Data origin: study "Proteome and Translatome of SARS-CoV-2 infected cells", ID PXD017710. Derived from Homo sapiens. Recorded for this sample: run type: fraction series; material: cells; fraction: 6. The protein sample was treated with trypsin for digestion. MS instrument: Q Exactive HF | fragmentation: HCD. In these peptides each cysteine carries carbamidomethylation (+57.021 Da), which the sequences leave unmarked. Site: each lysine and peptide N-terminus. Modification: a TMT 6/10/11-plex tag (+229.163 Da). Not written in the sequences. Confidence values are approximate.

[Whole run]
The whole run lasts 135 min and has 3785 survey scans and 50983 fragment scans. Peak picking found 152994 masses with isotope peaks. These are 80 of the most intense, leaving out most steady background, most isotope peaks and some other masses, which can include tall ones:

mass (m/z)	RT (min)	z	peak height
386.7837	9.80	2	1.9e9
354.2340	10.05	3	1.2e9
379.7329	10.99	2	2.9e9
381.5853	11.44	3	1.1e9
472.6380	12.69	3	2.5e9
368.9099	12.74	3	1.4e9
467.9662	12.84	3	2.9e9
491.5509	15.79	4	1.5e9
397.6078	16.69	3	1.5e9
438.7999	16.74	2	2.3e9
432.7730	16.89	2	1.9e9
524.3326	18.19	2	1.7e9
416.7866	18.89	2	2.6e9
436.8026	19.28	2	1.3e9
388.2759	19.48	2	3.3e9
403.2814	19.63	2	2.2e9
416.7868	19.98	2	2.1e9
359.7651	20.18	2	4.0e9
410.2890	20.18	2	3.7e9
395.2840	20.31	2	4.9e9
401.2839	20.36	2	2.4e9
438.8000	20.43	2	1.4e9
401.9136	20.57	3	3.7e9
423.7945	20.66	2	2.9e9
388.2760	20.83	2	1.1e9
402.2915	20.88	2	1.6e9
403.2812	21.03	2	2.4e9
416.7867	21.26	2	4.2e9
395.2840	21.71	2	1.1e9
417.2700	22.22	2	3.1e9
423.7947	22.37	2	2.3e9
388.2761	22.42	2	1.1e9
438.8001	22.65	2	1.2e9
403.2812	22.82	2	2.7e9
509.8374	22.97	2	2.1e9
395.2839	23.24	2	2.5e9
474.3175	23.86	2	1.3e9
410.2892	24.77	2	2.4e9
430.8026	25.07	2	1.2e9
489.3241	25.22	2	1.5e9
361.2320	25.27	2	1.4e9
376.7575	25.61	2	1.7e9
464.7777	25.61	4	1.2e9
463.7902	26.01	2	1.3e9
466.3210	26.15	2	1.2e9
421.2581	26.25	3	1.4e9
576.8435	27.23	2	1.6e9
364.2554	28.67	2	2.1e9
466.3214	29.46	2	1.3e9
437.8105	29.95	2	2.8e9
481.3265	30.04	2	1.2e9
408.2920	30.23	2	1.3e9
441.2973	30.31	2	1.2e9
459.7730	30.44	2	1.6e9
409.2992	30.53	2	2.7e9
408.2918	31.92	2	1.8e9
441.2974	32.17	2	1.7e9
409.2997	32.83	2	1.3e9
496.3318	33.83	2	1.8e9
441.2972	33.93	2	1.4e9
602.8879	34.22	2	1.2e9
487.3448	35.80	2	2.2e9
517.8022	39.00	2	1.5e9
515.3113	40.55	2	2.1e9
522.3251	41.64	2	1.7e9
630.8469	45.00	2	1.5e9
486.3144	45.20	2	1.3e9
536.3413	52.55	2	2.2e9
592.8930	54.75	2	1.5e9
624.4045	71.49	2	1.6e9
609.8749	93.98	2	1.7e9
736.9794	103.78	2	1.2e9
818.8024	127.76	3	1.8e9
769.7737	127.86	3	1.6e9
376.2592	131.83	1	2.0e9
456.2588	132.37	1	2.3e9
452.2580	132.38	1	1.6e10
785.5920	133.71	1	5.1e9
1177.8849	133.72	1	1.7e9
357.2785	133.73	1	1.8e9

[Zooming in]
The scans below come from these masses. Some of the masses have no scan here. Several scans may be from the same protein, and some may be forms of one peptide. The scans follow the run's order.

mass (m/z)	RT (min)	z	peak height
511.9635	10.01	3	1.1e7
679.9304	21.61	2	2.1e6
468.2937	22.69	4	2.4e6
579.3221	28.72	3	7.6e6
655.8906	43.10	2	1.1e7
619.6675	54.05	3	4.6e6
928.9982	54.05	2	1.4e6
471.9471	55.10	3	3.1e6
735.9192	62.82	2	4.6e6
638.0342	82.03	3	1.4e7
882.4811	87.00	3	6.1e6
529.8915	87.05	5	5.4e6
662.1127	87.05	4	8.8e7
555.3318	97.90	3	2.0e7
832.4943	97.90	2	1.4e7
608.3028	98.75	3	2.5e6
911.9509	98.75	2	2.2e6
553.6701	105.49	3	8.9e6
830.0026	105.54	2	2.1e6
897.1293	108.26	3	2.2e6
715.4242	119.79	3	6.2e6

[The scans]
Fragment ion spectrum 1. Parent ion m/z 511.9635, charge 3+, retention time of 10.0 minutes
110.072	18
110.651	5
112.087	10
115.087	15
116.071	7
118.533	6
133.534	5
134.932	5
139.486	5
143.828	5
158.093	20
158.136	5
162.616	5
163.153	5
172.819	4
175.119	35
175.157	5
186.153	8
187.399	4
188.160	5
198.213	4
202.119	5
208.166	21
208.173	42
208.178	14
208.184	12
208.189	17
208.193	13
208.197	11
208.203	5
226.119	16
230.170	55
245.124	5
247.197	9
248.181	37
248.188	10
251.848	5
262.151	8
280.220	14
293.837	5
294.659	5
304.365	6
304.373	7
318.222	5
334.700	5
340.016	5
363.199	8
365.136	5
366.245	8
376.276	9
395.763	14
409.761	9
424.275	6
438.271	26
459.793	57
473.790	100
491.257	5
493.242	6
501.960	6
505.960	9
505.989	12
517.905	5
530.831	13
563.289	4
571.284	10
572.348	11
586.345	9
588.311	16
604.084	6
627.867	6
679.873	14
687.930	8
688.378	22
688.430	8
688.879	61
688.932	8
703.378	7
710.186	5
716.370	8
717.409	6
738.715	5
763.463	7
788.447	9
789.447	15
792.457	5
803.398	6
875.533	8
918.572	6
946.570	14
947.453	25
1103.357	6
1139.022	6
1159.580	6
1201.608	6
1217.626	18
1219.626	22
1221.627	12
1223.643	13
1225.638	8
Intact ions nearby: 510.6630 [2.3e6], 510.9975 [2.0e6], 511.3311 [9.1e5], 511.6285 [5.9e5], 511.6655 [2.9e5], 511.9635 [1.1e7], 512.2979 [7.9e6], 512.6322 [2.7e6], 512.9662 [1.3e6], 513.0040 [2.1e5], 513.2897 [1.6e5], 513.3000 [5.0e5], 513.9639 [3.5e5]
Peptide: KGSSGAPQTSR
Estimated confidence: almost certain
Could also be: none found
Protein: Sickle tail protein homolog (KIAA1217, Q5T5P2)
Labelled peaks: 175.119 = y(1); 262.151 = y(2); 363.199 = y(3); 491.257 = y(4); 588.311 = y(5); 294.659 = y(5) 2+; 716.370 = y(7); 803.398 = y(8); 947.453 = y(10); 366.245 = b(3) 2+; 409.761 = b(4) 2+; 875.533 = b(5); 438.271 = b(5) 2+; 946.570 = b(6); 473.790 = b(6) 2+; 586.345 = b(8) 2+; 158.093 = y(1)-NH3; 245.124 = y(2)-NH3; 571.284 = y(5)-NH3; 627.867 = b(9)-H2O 2+; 918.572 = a(6); 505.960 = parent-H2O 3+; 226.119 = internal GAP; 112.087 = imm. R-NH3; 230.170 = tag ion

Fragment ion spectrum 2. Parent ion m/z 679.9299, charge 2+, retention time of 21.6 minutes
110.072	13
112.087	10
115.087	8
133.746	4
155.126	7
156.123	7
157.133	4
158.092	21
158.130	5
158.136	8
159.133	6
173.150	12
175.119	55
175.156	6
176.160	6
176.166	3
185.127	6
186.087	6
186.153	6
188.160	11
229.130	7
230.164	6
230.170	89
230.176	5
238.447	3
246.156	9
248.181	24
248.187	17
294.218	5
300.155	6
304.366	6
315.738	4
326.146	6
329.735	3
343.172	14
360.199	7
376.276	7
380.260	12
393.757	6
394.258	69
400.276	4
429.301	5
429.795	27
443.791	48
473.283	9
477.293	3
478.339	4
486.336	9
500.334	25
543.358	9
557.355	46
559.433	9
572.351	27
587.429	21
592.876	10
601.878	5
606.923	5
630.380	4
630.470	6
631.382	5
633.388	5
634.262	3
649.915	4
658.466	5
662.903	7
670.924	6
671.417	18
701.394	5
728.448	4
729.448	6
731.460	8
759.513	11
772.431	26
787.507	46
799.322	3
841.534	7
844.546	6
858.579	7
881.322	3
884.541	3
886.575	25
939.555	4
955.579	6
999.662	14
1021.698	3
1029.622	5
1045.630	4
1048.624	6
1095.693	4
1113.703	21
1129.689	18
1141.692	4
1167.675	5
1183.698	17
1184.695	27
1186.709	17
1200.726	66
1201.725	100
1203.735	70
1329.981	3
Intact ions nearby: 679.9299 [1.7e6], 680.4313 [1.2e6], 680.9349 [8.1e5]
Peptide: KAEVINAR
Estimated confidence: almost certain
Could also be: none found
Protein: Glutathione hydrolase 1 proenzyme (GGT1, P19440) (or a close relative)
Labelled peaks: 175.119 = y(1); 246.156 = y(2); 360.199 = y(3); 473.283 = y(4); 572.351 = y(5); 701.394 = y(6); 772.431 = y(7); 587.429 = b(1); 658.466 = b(2); 787.507 = b(3); 886.575 = b(4); 443.791 = b(4) 2+; 999.662 = b(5); 500.334 = b(5) 2+; 1113.703 = b(6); 557.355 = b(6) 2+; 592.876 = b(7) 2+; 158.092 = y(1)-NH3; 229.130 = y(2)-NH3; 343.172 = y(3)-NH3; 1095.693 = b(6)-H2O; 559.433 = a(1); 630.470 = a(2); 759.513 = a(3); 858.579 = a(4); 670.924 = parent-H2O 2+; 671.417 = parent-NH3 2+; 300.155 = internal AEV; 112.087 = imm. R-NH3; 230.170 = tag ion

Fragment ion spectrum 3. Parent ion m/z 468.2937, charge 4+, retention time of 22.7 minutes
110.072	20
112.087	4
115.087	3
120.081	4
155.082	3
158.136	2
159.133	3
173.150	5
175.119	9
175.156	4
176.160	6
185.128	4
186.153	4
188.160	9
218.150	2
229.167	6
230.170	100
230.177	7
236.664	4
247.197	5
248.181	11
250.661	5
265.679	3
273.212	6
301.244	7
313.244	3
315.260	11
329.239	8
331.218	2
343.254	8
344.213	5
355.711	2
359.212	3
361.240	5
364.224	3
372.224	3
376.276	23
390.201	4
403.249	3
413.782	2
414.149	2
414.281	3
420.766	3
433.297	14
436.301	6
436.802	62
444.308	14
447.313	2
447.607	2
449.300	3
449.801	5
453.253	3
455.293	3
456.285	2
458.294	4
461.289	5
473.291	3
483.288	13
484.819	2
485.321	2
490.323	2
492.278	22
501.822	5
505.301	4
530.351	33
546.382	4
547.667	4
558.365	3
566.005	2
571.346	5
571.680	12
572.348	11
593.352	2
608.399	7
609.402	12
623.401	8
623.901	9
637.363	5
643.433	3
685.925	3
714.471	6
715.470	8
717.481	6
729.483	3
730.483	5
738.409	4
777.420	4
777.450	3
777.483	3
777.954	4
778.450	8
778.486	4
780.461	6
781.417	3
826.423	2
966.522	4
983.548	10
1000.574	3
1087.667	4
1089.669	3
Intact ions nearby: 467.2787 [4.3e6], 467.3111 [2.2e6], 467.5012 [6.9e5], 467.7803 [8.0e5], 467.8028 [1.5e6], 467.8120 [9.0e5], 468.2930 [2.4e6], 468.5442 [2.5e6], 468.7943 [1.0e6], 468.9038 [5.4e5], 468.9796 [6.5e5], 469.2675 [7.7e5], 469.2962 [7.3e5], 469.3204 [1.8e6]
Peptide: NRPGTLDKPGK
Estimated confidence: almost certain
Could also be: none found
Protein: Sickle tail protein homolog (KIAA1217, Q5T5P2)
Labelled peaks: 376.276 = y(1); 433.297 = y(2); 530.351 = y(3); 265.679 = y(3) 2+; 444.308 = y(4) 2+; 501.822 = y(5) 2+; 558.365 = y(6) 2+; 685.925 = y(9) 2+; 344.213 = b(1); 250.661 = b(2) 2+; 983.548 = b(7); 492.278 = b(7) 2+; 447.607 = b(8) 3+; 483.288 = b(2)-NH3; 637.363 = b(4)-NH3; 738.409 = b(5)-NH3; 966.522 = b(7)-NH3; 112.087 = imm. R-NH3; 230.170 = tag ion

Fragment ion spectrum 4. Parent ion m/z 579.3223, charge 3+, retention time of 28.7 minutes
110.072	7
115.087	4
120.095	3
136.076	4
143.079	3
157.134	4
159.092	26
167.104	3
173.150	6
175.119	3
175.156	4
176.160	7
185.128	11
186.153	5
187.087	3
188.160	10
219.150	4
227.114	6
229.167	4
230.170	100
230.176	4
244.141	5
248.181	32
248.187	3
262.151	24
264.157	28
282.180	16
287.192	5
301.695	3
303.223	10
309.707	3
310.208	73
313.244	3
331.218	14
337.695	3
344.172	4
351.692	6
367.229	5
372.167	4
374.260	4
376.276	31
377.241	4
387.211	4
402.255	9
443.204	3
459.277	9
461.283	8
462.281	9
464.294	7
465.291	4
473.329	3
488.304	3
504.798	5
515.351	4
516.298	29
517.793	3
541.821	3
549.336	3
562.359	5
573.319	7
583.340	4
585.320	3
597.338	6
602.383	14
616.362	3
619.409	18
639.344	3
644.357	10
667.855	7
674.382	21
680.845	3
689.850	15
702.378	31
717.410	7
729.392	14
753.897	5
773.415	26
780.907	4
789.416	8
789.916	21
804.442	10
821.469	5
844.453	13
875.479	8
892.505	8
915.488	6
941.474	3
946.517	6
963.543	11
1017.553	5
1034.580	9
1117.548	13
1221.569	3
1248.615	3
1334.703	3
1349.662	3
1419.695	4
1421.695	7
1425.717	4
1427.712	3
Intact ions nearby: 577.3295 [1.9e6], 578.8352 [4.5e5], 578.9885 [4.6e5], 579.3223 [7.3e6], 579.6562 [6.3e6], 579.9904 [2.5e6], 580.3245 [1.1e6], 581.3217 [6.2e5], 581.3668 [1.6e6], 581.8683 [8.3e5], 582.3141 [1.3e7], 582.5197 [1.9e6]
Peptide: TAGGWAAASDSRK
Estimated confidence: almost certain
Could also be: none found
Protein: Glutathione hydrolase 1 proenzyme (GGT1, P19440) (or a close relative)
Labelled peaks: 376.276 = y(1); 619.409 = y(3); 310.208 = y(3) 2+; 821.469 = y(5); 892.505 = y(6); 963.543 = y(7); 1034.580 = y(8); 517.793 = y(8) 2+; 639.344 = y(10) 2+; 1334.703 = y(11); 667.855 = y(11) 2+; 331.218 = b(1); 402.255 = b(2); 459.277 = b(3); 516.298 = b(4); 702.378 = b(5); 773.415 = b(6); 844.453 = b(7); 915.488 = b(8); 1117.548 = b(10); 680.845 = b(12) 2+; 515.351 = y(2)-NH3; 602.383 = y(3)-NH3; 301.695 = y(3)-NH3 2+; 717.410 = y(4)-NH3; 804.442 = y(5)-NH3; 875.479 = y(6)-NH3; 946.517 = y(7)-NH3; 1017.553 = y(8)-NH3; 303.223 = a(1); 374.260 = a(2); 488.304 = a(4); 674.382 = a(5); 573.319 = parent-H2O 3+; 244.141 = internal SR; 372.167 = internal AGGW; 159.092 = imm. W; 230.170 = tag ion

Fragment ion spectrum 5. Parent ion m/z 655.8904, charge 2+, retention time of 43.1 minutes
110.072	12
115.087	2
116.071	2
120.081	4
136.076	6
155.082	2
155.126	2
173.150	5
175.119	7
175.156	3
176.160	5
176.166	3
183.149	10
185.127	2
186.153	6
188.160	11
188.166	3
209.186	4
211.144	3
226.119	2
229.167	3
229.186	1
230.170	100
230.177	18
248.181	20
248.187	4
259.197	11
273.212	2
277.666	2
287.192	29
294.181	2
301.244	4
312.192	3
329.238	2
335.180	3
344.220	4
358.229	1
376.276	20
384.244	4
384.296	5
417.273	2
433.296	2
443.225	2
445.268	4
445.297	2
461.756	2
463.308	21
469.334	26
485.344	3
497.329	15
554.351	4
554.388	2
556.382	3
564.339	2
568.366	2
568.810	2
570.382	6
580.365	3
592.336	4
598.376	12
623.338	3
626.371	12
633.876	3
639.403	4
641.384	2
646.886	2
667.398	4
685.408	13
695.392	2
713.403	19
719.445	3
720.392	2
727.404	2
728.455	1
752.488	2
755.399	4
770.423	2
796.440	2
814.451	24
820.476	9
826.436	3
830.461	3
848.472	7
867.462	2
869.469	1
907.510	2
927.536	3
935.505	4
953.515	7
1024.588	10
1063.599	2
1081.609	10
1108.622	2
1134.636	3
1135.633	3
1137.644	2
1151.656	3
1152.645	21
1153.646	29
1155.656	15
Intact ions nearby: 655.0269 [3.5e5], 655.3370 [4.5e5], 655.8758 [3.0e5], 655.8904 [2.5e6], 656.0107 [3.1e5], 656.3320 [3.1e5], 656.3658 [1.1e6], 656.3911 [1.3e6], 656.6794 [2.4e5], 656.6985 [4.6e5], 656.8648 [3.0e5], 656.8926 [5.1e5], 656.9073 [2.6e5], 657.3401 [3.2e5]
Peptide: GPITSYSK
Estimated confidence: almost certain
Could also be: none found
Protein: Sickle tail protein homolog (KIAA1217, Q5T5P2)
Labelled peaks: 376.276 = y(1); 463.308 = y(2); 626.371 = y(3); 713.403 = y(4); 814.451 = y(5); 927.536 = y(6); 1024.588 = y(7); 287.192 = b(1); 384.244 = b(2); 497.329 = b(3); 598.376 = b(4); 685.408 = b(5); 848.472 = b(6); 935.505 = b(7); 445.297 = y(2)-H2O; 695.392 = y(4)-H2O; 796.440 = y(5)-H2O; 580.365 = b(4)-H2O; 667.398 = b(5)-H2O; 830.461 = b(6)-H2O; 259.197 = a(1); 469.334 = a(3); 570.382 = a(4); 820.476 = a(6); 907.510 = a(7); 646.886 = parent-H2O 2+; 294.181 = internal PIT-H2O; 312.192 = internal PIT; 136.076 = imm. Y; 230.170 = tag ion

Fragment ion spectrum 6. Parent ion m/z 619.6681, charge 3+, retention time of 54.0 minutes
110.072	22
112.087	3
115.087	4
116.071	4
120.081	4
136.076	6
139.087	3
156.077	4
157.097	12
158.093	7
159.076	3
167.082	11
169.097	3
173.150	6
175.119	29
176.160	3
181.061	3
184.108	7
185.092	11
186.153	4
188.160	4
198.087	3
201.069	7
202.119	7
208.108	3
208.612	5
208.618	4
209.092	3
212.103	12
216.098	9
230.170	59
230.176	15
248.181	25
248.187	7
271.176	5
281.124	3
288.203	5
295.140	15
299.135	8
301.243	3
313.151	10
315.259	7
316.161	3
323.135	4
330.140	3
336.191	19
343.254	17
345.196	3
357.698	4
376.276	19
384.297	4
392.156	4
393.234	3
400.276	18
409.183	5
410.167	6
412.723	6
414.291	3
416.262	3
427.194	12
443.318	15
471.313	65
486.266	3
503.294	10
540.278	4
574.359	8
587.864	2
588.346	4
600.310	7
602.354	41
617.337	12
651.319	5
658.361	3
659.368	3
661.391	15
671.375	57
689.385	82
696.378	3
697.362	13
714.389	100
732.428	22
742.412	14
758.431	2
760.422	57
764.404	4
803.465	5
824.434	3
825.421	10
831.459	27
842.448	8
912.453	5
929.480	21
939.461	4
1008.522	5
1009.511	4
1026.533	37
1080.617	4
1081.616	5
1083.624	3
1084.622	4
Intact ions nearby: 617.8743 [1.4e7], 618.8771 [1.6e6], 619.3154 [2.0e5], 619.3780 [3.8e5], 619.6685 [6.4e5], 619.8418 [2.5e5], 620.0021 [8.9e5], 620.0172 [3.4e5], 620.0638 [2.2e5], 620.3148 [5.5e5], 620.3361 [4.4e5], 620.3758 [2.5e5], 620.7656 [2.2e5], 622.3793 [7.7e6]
Peptide: LGAMSAAPSQPNSQIR
Estimated confidence: almost certain
Could also be: none found
Protein: Death-inducer obliterator 1 (DIDO1, Q9BTC0)
Labelled peaks: 175.119 = y(1); 288.203 = y(2); 416.262 = y(3); 503.294 = y(4); 617.337 = y(5); 714.389 = y(6); 357.698 = y(6) 2+; 842.448 = y(7); 929.480 = y(8); 1026.533 = y(9); 343.254 = b(1); 400.276 = b(2); 471.313 = b(3); 602.354 = b(4); 689.385 = b(5); 760.422 = b(6); 831.459 = b(7); 158.093 = y(1)-NH3; 271.176 = y(2)-NH3; 486.266 = y(4)-NH3; 600.310 = y(5)-NH3; 696.378 = y(6)-H2O; 697.362 = y(6)-NH3; 824.434 = y(7)-H2O; 825.421 = y(7)-NH3; 412.723 = y(7)-H2O 2+; 912.453 = y(8)-NH3; 1008.522 = y(9)-H2O; 1009.511 = y(9)-NH3; 540.278 = y(10)-H2O 2+; 671.375 = b(5)-H2O; 742.412 = b(6)-H2O; 315.259 = a(1); 443.318 = a(3); 574.359 = a(4); 661.391 = a(5); 732.428 = a(6); 803.465 = a(7); 157.097 = internal PS-CO; 159.076 = internal SA; 167.082 = internal PS-H2O; 169.097 = internal AP; 184.108 = internal PN-CO; 185.092 = internal PS; 198.087 = internal SQ-H2O; 212.103 = internal PN; 216.098 = internal SQ; 281.124 = internal PNS-H2O; 295.140 = internal PSQ-H2O; 299.135 = internal PNS; 313.151 = internal PSQ; 330.140 = internal NSQ; 427.194 = internal SQPN; 112.087 = imm. R-NH3; 230.170 = tag ion

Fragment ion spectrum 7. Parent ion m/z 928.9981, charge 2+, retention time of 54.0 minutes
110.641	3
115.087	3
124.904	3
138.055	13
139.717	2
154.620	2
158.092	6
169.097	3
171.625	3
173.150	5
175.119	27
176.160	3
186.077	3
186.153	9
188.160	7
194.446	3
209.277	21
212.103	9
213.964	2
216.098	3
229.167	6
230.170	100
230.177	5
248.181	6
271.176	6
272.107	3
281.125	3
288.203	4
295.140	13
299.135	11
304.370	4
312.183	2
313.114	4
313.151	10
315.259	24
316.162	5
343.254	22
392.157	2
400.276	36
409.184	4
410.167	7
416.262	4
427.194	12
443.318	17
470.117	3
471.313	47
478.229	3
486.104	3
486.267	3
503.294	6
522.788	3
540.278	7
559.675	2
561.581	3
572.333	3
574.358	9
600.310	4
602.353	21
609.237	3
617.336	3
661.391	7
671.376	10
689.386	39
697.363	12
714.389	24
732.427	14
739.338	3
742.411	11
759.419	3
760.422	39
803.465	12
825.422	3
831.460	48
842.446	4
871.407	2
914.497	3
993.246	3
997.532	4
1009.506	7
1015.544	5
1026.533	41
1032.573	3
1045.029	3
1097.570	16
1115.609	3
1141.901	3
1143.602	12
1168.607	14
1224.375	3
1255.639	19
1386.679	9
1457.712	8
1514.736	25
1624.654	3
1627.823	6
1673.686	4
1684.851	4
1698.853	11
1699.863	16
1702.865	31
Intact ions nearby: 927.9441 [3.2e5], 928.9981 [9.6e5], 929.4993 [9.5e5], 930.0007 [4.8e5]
The same neutral mass as scan 6, in a different charge state and at about the same time. Shared peaks include scan 6's y(1), y(2), y(3), y(4), y(5), y(6), y(7) and y(9).
Peptide: LGAMSAAPSQPNSQIR
Estimated confidence: almost certain
Could also be: none found
Protein: Death-inducer obliterator 1 (DIDO1, Q9BTC0)
Labelled peaks: 175.119 = y(1); 288.203 = y(2); 416.262 = y(3); 503.294 = y(4); 617.336 = y(5); 714.389 = y(6); 842.446 = y(7); 1026.533 = y(9); 1097.570 = y(10); 1168.607 = y(11); 1255.639 = y(12); 1386.679 = y(13); 1457.712 = y(14); 1514.736 = y(15); 343.254 = b(1); 400.276 = b(2); 471.313 = b(3); 602.353 = b(4); 689.386 = b(5); 760.422 = b(6); 831.460 = b(7); 1015.544 = b(9); 1143.602 = b(10); 158.092 = y(1)-NH3; 271.176 = y(2)-NH3; 486.267 = y(4)-NH3; 600.310 = y(5)-NH3; 697.363 = y(6)-NH3; 825.422 = y(7)-NH3; 1009.506 = y(9)-NH3; 540.278 = y(10)-H2O 2+; 671.376 = b(5)-H2O; 742.411 = b(6)-H2O; 997.532 = b(9)-H2O; 315.259 = a(1); 443.318 = a(3); 574.358 = a(4); 661.391 = a(5); 732.427 = a(6); 803.465 = a(7); 1115.609 = a(10); 169.097 = internal AP; 212.103 = internal PN; 216.098 = internal SQ; 281.125 = internal PNS-H2O; 295.140 = internal PSQ-H2O; 299.135 = internal PNS; 313.151 = internal PSQ; 427.194 = internal SQPN; 230.170 = tag ion

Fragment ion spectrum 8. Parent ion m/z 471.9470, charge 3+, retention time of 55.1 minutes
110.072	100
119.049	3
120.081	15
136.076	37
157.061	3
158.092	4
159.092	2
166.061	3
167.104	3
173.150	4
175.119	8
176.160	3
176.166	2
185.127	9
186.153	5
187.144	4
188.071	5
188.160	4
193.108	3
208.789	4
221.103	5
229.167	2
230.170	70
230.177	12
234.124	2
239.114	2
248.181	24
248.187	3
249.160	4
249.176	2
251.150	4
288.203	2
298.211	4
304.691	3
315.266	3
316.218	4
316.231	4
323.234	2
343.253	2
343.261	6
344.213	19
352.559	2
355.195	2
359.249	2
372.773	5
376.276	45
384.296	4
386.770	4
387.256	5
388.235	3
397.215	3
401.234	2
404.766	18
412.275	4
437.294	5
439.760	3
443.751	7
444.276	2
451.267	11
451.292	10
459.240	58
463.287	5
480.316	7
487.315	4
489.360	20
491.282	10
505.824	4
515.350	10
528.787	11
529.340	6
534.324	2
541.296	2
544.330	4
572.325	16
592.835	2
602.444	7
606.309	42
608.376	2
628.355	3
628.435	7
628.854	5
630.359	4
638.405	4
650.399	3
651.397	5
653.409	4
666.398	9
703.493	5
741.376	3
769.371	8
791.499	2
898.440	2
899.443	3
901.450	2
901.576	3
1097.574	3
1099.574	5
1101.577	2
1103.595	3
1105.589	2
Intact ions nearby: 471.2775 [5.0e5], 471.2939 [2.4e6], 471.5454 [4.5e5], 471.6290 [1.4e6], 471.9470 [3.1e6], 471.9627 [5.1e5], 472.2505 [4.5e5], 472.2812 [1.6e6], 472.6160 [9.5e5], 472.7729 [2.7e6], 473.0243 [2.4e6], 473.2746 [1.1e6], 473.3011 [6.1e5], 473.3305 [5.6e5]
Peptide: NFDYLRK
Estimated confidence: highly likely
Could also be: none found
Protein: Complex I assembly factor TMEM126B, mitochondrial (TMEM126B, Q8IUX1)
Labelled peaks: 376.276 = y(1); 323.234 = y(3) 2+; 404.766 = y(4) 2+; 344.213 = b(1); 491.282 = b(2); 606.309 = b(3); 769.371 = b(4); 359.249 = y(1)-NH3; 515.350 = y(2)-NH3; 628.435 = y(3)-NH3; 791.499 = y(4)-NH3; 316.218 = a(1); 463.287 = a(2); 741.376 = a(4); 120.081 = imm. F; 136.076 = imm. Y; 230.170 = tag ion

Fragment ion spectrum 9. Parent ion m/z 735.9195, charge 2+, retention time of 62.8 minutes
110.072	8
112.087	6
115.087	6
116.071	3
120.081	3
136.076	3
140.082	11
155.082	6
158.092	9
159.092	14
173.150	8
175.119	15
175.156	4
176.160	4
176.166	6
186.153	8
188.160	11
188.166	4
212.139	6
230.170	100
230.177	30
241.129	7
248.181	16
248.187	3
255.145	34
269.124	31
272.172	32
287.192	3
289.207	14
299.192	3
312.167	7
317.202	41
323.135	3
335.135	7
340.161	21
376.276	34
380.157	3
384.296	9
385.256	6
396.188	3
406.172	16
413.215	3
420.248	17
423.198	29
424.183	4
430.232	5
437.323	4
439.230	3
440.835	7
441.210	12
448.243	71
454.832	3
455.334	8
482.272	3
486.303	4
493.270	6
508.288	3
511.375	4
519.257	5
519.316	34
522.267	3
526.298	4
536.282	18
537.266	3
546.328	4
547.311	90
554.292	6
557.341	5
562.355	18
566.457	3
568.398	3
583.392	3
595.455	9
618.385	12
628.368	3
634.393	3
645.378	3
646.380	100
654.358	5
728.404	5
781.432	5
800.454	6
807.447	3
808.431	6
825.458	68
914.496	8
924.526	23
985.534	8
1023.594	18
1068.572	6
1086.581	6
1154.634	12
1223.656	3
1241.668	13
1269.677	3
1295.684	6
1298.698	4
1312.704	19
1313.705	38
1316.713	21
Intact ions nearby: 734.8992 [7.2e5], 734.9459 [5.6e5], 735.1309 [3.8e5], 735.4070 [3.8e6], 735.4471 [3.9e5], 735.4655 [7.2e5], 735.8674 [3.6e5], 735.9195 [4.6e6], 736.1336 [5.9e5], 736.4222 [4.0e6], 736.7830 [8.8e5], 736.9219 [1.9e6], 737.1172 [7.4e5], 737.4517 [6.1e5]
Peptide: SMVVPGNATIPR
Estimated confidence: almost certain
Could also be: none found
Protein: Sickle tail protein homolog (KIAA1217, Q5T5P2)
Labelled peaks: 175.119 = y(1); 272.172 = y(2); 385.256 = y(3); 486.303 = y(4); 557.341 = y(5); 728.404 = y(7); 825.458 = y(8); 924.526 = y(9); 1023.594 = y(10); 1154.634 = y(11); 317.202 = b(1); 448.243 = b(2); 547.311 = b(3); 646.380 = b(4); 800.454 = b(6); 914.496 = b(7); 985.534 = b(8); 1086.581 = b(9); 158.092 = y(1)-NH3; 255.145 = y(2)-NH3; 654.358 = y(6)-NH3; 807.447 = y(8)-H2O; 808.431 = y(8)-NH3; 430.232 = b(2)-H2O; 628.368 = b(4)-H2O; 1068.572 = b(9)-H2O; 289.207 = a(1); 420.248 = a(2); 519.316 = a(3); 618.385 = a(4); 155.082 = internal PG; 269.124 = internal PGN; 340.161 = internal PGNA; 441.210 = internal PGNAT; 554.292 = internal PGNATI; 112.087 = imm. R-NH3; 230.170 = tag ion

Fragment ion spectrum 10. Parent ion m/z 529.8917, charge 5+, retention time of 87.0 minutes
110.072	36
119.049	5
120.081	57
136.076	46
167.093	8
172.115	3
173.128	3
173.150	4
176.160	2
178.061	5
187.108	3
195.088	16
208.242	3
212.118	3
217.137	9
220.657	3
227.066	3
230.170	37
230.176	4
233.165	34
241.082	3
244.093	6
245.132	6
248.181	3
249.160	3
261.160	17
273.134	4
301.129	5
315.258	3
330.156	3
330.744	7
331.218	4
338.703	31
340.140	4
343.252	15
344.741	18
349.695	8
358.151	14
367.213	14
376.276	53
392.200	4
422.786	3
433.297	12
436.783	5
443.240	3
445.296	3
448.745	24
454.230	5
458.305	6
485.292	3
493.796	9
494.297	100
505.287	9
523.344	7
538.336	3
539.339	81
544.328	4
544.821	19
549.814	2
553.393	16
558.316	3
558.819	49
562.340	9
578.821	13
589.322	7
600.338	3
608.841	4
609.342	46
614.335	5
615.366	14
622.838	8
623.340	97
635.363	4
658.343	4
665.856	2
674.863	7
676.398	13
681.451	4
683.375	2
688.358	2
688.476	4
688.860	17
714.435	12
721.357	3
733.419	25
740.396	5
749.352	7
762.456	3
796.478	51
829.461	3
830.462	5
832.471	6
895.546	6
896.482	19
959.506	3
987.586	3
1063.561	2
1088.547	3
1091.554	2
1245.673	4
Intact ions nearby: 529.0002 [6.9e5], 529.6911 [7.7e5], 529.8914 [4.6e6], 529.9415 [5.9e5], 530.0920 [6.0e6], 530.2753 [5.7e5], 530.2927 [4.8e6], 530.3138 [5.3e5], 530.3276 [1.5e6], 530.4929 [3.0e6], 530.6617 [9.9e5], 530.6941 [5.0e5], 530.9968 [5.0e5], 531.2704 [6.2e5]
Peptide: TKPSDEEMLFIYGHYK
Estimated confidence: almost certain
Could also be: none found
Protein: Acyl-CoA-binding protein (DBI, P07108)
Labelled peaks: 376.276 = y(1); 539.339 = y(2); 676.398 = y(3); 338.703 = y(3) 2+; 733.419 = y(4); 367.213 = y(4) 2+; 896.482 = y(5); 448.745 = y(5) 2+; 505.287 = y(6) 2+; 578.821 = y(7) 2+; 635.363 = y(8) 2+; 331.218 = b(1); 688.476 = b(2); 344.741 = b(2) 2+; 436.783 = b(4) 2+; 987.586 = b(5); 494.297 = b(5) 2+; 558.819 = b(6) 2+; 1245.673 = b(7); 623.340 = b(7) 2+; 688.860 = b(8) 2+; 485.292 = b(5)-H2O 2+; 549.814 = b(6)-H2O 2+; 614.335 = b(7)-H2O 2+; 167.093 = internal GH-CO; 195.088 = internal GH; 217.137 = internal ML-CO; 233.165 = internal LF-CO; 245.132 = internal ML; 261.160 = internal LF; 273.134 = internal HY-CO; 301.129 = internal HY; 358.151 = internal YGH; 392.200 = internal MLF; 110.072 = imm. H; 120.081 = imm. F; 136.076 = imm. Y; 230.170 = tag ion

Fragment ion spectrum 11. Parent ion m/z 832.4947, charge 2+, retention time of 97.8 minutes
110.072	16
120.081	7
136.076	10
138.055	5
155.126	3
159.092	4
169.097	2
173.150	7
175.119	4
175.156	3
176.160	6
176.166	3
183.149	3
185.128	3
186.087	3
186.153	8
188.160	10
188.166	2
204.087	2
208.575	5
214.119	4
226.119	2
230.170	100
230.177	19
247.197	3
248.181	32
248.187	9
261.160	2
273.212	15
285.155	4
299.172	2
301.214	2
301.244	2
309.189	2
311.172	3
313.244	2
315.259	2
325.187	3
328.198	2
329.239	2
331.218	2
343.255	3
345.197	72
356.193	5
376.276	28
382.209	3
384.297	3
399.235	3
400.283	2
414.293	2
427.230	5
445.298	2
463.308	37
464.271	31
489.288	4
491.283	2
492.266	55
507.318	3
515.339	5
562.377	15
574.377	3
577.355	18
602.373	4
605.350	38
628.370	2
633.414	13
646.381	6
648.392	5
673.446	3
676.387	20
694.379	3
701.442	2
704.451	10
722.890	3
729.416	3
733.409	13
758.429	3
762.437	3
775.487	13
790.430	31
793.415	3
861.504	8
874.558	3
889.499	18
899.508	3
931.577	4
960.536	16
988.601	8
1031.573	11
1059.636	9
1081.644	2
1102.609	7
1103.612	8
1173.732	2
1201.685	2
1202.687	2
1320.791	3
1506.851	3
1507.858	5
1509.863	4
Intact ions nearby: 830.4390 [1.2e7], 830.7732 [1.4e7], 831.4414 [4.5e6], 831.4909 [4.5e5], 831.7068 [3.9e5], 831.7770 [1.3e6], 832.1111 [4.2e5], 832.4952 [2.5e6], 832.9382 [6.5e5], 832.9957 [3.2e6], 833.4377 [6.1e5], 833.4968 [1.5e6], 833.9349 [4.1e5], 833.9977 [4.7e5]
Peptide: DFLAGGVAAAVSK
Estimated confidence: almost certain
Could also be: none found
Protein: ADP/ATP translocase 1 (SLC25A4, P12235)
Labelled peaks: 376.276 = y(1); 463.308 = y(2); 562.377 = y(3); 633.414 = y(4); 704.451 = y(5); 775.487 = y(6); 874.558 = y(7); 931.577 = y(8); 988.601 = y(9); 1059.636 = y(10); 345.197 = b(1); 492.266 = b(2); 605.350 = b(3); 676.387 = b(4); 733.409 = b(5); 790.430 = b(6); 889.499 = b(7); 960.536 = b(8); 1031.573 = b(9); 1102.609 = b(10); 1201.685 = b(11); 445.298 = y(2)-H2O; 464.271 = a(2); 577.355 = a(3); 648.392 = a(4); 762.437 = a(6); 861.504 = a(7); 185.128 = internal LA; 186.087 = internal AGG; 214.119 = internal GGV; 261.160 = internal FL; 285.155 = internal AGGV; 299.172 = internal LAGG; 120.081 = imm. F; 230.170 = tag ion; 1103.612 = b(10) iso1; 1202.687 = b(11) iso1

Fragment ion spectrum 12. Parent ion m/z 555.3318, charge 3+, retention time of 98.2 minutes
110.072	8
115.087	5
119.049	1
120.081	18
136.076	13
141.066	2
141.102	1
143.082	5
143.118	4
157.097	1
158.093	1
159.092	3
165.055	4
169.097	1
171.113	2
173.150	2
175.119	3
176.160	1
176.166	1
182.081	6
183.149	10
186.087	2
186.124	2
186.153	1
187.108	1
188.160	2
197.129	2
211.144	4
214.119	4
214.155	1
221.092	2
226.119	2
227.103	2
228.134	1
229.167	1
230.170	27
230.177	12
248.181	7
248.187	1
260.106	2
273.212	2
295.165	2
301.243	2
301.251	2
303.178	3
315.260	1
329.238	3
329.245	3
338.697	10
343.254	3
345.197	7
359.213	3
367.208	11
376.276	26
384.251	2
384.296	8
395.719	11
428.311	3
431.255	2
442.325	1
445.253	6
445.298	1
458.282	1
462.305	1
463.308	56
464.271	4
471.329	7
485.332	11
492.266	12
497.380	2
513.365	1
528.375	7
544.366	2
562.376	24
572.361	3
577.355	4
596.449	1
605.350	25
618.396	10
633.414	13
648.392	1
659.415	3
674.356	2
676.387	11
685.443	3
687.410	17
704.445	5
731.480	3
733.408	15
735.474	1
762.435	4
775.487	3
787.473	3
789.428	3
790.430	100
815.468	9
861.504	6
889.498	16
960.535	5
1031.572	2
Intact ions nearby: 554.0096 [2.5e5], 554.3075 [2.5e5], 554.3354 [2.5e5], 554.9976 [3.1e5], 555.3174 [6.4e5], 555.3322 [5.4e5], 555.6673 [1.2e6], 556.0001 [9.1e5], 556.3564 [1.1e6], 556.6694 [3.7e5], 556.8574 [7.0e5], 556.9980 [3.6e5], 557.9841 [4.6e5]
The same neutral mass as scan 11, at another charge and at about the same time. The peaks in common include that scan's b(8), b(9), y(1), y(2), y(3), y(4), y(5) and y(6).
Peptide: DFLAGGVAAAVSK
Estimated confidence: almost certain
Could also be: none found
Protein: ADP/ATP translocase 1 (SLC25A4, P12235)
Labelled peaks: 376.276 = y(1); 463.308 = y(2); 562.376 = y(3); 633.414 = y(4); 704.445 = y(5); 775.487 = y(6); 345.197 = b(1); 492.266 = b(2); 605.350 = b(3); 676.387 = b(4); 733.408 = b(5); 790.430 = b(6); 889.498 = b(7); 960.535 = b(8); 1031.572 = b(9); 445.298 = y(2)-H2O; 544.366 = y(3)-H2O; 464.271 = a(2); 577.355 = a(3); 648.392 = a(4); 762.435 = a(6); 861.504 = a(7); 115.087 = internal AA-CO; 143.082 = internal AA; 143.118 = internal VA-CO; 157.097 = internal GV; 169.097 = internal VS-H2O; 171.113 = internal VA; 186.087 = internal AGG; 187.108 = internal VS; 214.119 = internal GGV; 228.134 = internal GVA; 120.081 = imm. F; 230.170 = tag ion

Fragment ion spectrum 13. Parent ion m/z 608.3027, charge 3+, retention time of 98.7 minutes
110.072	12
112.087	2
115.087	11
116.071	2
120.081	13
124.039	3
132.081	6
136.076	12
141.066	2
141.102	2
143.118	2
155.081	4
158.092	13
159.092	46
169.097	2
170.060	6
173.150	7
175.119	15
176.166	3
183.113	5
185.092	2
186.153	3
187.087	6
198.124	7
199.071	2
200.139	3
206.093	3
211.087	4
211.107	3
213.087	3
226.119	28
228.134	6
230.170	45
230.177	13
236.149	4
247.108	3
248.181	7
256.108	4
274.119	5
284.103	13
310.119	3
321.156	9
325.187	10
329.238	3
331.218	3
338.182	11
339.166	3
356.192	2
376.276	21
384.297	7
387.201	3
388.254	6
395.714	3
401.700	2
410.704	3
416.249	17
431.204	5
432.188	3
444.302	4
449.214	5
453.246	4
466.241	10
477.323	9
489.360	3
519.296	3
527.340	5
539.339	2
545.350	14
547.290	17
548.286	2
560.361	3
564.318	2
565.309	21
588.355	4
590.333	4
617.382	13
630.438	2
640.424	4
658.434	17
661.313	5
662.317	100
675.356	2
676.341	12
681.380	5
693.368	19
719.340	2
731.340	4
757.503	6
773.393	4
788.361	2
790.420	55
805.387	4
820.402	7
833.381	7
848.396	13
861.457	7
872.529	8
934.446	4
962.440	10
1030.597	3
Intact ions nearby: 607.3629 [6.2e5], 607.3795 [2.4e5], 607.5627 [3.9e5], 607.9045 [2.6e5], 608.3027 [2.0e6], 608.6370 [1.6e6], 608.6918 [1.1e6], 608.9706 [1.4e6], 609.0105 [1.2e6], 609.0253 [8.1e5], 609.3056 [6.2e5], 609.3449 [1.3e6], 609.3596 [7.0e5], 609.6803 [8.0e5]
Peptide: WMDWNAPQVQYR
Estimated confidence: almost certain
Could also be: none found
Protein: Neural cell adhesion molecule L1 (L1CAM, P32004)
Labelled peaks: 175.119 = y(1); 338.182 = y(2); 466.241 = y(3); 565.309 = y(4); 693.368 = y(5); 790.420 = y(6); 395.714 = y(6) 2+; 861.457 = y(7); 416.249 = b(1); 547.290 = b(2); 662.317 = b(3); 848.396 = b(4); 962.440 = b(5); 158.092 = y(1)-NH3; 321.156 = y(2)-NH3; 449.214 = y(3)-NH3; 548.286 = y(4)-NH3; 676.341 = y(5)-NH3; 773.393 = y(6)-NH3; 387.201 = y(6)-NH3 2+; 388.254 = a(1); 519.296 = a(2); 820.402 = a(4); 934.446 = a(5); 141.102 = internal AP-CO; 169.097 = internal AP; 198.124 = internal PQ-CO; 200.139 = internal QV-CO; 226.119 = internal PQ; 228.134 = internal QV; 325.187 = internal PQV; 356.192 = internal QVQ; 453.246 = internal PQVQ; 112.087 = imm. R-NH3; 136.076 = imm. Y; 159.092 = imm. W; 230.170 = tag ion

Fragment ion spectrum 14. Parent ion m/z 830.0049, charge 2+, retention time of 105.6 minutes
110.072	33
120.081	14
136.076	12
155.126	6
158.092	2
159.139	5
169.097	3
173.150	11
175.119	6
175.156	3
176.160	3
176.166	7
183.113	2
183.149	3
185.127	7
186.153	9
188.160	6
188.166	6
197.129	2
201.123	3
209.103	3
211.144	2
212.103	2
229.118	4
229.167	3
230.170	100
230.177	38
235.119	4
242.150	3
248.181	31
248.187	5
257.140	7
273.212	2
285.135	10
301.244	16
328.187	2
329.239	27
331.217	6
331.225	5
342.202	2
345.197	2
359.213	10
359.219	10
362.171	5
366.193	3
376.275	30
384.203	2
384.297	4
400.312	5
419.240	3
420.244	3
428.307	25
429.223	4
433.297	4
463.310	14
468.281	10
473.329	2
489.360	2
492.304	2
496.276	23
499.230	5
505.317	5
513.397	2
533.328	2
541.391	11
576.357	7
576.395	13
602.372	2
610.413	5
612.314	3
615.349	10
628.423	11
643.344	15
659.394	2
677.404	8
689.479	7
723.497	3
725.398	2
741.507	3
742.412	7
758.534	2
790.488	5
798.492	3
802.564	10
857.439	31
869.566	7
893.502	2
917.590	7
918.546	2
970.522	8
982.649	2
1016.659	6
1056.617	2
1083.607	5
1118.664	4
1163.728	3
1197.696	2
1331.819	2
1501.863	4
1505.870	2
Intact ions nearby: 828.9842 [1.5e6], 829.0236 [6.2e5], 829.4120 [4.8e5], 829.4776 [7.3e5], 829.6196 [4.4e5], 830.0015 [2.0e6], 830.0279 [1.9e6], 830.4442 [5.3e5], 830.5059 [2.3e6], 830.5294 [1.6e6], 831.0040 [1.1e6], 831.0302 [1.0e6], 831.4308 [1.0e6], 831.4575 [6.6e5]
Peptide: ENRMPILISK
Estimated confidence: almost certain
Could also be: none found
Protein: Beta-2-syntrophin (SNTB2, Q13425)
Labelled peaks: 376.275 = y(1); 463.310 = y(2); 576.395 = y(3); 689.479 = y(4); 802.564 = y(5); 359.213 = b(1); 857.439 = b(5); 429.223 = b(5) 2+; 970.522 = b(6); 1083.607 = b(7); 331.217 = a(1); 230.170 = tag ion
Apparently also in the isolation window: VVISLQLTAEK (2+, m/z 830.03): 428.307 = b(2); 505.317 = y(2); 541.391 = b(3); 576.357 = y(3); 628.423 = b(4); 677.404 = y(4); 741.507 = b(5); 790.488 = y(5); 869.566 = b(6); 918.546 = y(6); 982.649 = b(7); 1118.664 = y(8)

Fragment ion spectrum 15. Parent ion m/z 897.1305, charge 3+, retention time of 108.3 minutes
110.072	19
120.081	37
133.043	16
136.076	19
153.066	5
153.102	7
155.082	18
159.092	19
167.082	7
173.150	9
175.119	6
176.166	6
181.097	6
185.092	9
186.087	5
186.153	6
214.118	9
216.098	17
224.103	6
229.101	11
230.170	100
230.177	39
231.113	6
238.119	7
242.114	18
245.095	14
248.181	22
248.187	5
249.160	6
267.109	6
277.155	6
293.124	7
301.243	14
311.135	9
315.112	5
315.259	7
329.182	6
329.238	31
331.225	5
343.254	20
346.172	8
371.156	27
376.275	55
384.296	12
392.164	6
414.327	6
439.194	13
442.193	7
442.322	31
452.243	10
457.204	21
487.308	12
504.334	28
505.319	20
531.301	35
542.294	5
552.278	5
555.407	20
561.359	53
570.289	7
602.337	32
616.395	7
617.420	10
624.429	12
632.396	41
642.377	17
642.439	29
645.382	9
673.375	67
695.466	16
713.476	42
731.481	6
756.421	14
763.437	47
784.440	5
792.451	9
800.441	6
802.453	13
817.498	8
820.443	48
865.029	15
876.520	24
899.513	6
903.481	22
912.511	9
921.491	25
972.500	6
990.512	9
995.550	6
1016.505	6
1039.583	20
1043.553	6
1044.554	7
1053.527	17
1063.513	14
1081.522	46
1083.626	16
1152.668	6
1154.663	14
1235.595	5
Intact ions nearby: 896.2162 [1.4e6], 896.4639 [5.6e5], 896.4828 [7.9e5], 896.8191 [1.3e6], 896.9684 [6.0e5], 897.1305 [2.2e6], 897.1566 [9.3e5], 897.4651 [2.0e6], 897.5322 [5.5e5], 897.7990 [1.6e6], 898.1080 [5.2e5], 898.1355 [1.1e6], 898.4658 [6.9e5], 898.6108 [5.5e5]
Peptide: not identified

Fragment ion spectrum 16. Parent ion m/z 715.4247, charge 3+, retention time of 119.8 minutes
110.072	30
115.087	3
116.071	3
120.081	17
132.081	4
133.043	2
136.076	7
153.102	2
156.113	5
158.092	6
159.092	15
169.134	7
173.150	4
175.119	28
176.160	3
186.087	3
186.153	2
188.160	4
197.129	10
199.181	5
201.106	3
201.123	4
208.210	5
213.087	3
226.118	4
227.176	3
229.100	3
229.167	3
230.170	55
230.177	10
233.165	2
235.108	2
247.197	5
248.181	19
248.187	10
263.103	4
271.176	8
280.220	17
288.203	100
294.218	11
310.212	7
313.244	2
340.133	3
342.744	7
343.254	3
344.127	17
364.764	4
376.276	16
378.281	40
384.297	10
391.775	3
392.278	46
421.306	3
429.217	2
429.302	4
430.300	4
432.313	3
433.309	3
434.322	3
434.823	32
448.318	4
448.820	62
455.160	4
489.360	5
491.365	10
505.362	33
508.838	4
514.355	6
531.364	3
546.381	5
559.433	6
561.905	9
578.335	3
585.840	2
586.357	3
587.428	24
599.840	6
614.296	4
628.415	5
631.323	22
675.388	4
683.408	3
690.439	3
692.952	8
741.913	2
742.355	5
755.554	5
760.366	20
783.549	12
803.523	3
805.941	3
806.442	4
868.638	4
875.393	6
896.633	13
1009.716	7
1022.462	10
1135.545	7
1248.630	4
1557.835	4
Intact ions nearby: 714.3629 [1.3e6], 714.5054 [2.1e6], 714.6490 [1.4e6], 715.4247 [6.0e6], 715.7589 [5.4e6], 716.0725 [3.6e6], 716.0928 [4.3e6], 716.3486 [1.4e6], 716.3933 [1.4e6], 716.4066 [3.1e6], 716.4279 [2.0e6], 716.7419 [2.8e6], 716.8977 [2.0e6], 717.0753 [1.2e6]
Peptide: KPVIIIFDEPMDIR
Estimated confidence: almost certain
Could also be: none found
Protein: Sickle tail protein homolog (KIAA1217, Q5T5P2)
Labelled peaks: 175.119 = y(1); 288.203 = y(2); 631.323 = y(5); 760.366 = y(6); 875.393 = y(7); 1022.462 = y(8); 1135.545 = y(9); 1248.630 = y(10); 1557.835 = y(13); 587.428 = b(1); 294.218 = b(1) 2+; 342.744 = b(2) 2+; 783.549 = b(3); 392.278 = b(3) 2+; 896.633 = b(4); 448.820 = b(4) 2+; 1009.716 = b(5); 505.362 = b(5) 2+; 561.905 = b(6) 2+; 692.952 = b(8) 2+; 158.092 = y(1)-NH3; 271.176 = y(2)-NH3; 614.296 = y(5)-NH3; 742.355 = y(6)-H2O; 559.433 = a(1); 755.554 = a(3); 868.638 = a(4); 169.134 = internal PV-CO; 197.129 = internal PV; 199.181 = internal II-CO; 201.106 = internal PM-CO; 227.176 = internal II; 229.100 = internal PM; 235.108 = internal FD-CO; 263.103 = internal FD; 310.212 = internal PVI; 344.127 = internal PMD; 120.081 = imm. F; 230.170 = tag ion

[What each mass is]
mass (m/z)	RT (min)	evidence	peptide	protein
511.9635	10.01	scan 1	KGSSGAPQTSR	KIAA1217
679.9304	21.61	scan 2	KAEVINAR	GGT1 (or a close relative)
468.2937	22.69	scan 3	NRPGTLDKPGK	KIAA1217
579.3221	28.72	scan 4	TAGGWAAASDSRK	GGT1 (or a close relative)
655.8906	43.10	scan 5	GPITSYSK	KIAA1217
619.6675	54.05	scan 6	LGAMSAAPSQPNSQIR	DIDO1
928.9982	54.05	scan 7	LGAMSAAPSQPNSQIR	DIDO1
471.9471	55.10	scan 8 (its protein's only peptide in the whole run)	NFDYLRK	TMEM126B (rests on one peptide)
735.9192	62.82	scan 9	SMVVPGNATIPR	KIAA1217
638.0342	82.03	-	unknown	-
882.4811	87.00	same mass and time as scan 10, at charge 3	TKPSDEEMLFIYGHYK	DBI
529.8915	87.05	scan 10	TKPSDEEMLFIYGHYK	DBI
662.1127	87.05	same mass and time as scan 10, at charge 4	TKPSDEEMLFIYGHYK	DBI
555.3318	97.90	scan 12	DFLAGGVAAAVSK	SLC25A4
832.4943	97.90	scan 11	DFLAGGVAAAVSK	SLC25A4
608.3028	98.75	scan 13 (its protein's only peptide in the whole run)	WMDWNAPQVQYR	L1CAM (rests on one peptide)
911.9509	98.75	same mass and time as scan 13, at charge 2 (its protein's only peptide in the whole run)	WMDWNAPQVQYR	L1CAM (rests on one peptide)
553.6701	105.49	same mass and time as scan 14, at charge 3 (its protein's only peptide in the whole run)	ENRMPILISK	SNTB2 (rests on one peptide)
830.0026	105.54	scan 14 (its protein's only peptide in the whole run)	ENRMPILISK	SNTB2 (rests on one peptide)
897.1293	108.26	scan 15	unknown	-
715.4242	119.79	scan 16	KPVIIIFDEPMDIR	KIAA1217

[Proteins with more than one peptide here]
- Scans 1, 3, 5, 9 and 16: 5 peptides of Sickle tail protein homolog (KIAA1217, Q5T5P2). These scans cover residues 337-348, 584-591, 1441-1454, 1737-1747 and 1756-1766 of its 1943 residues.
- Scans 2 and 4: 2 peptides of Glutathione hydrolase 1 proenzyme (GGT1, P19440). These scans cover residues 100-107 and 550-562 of its 569 residues. Each could also come from a close relative.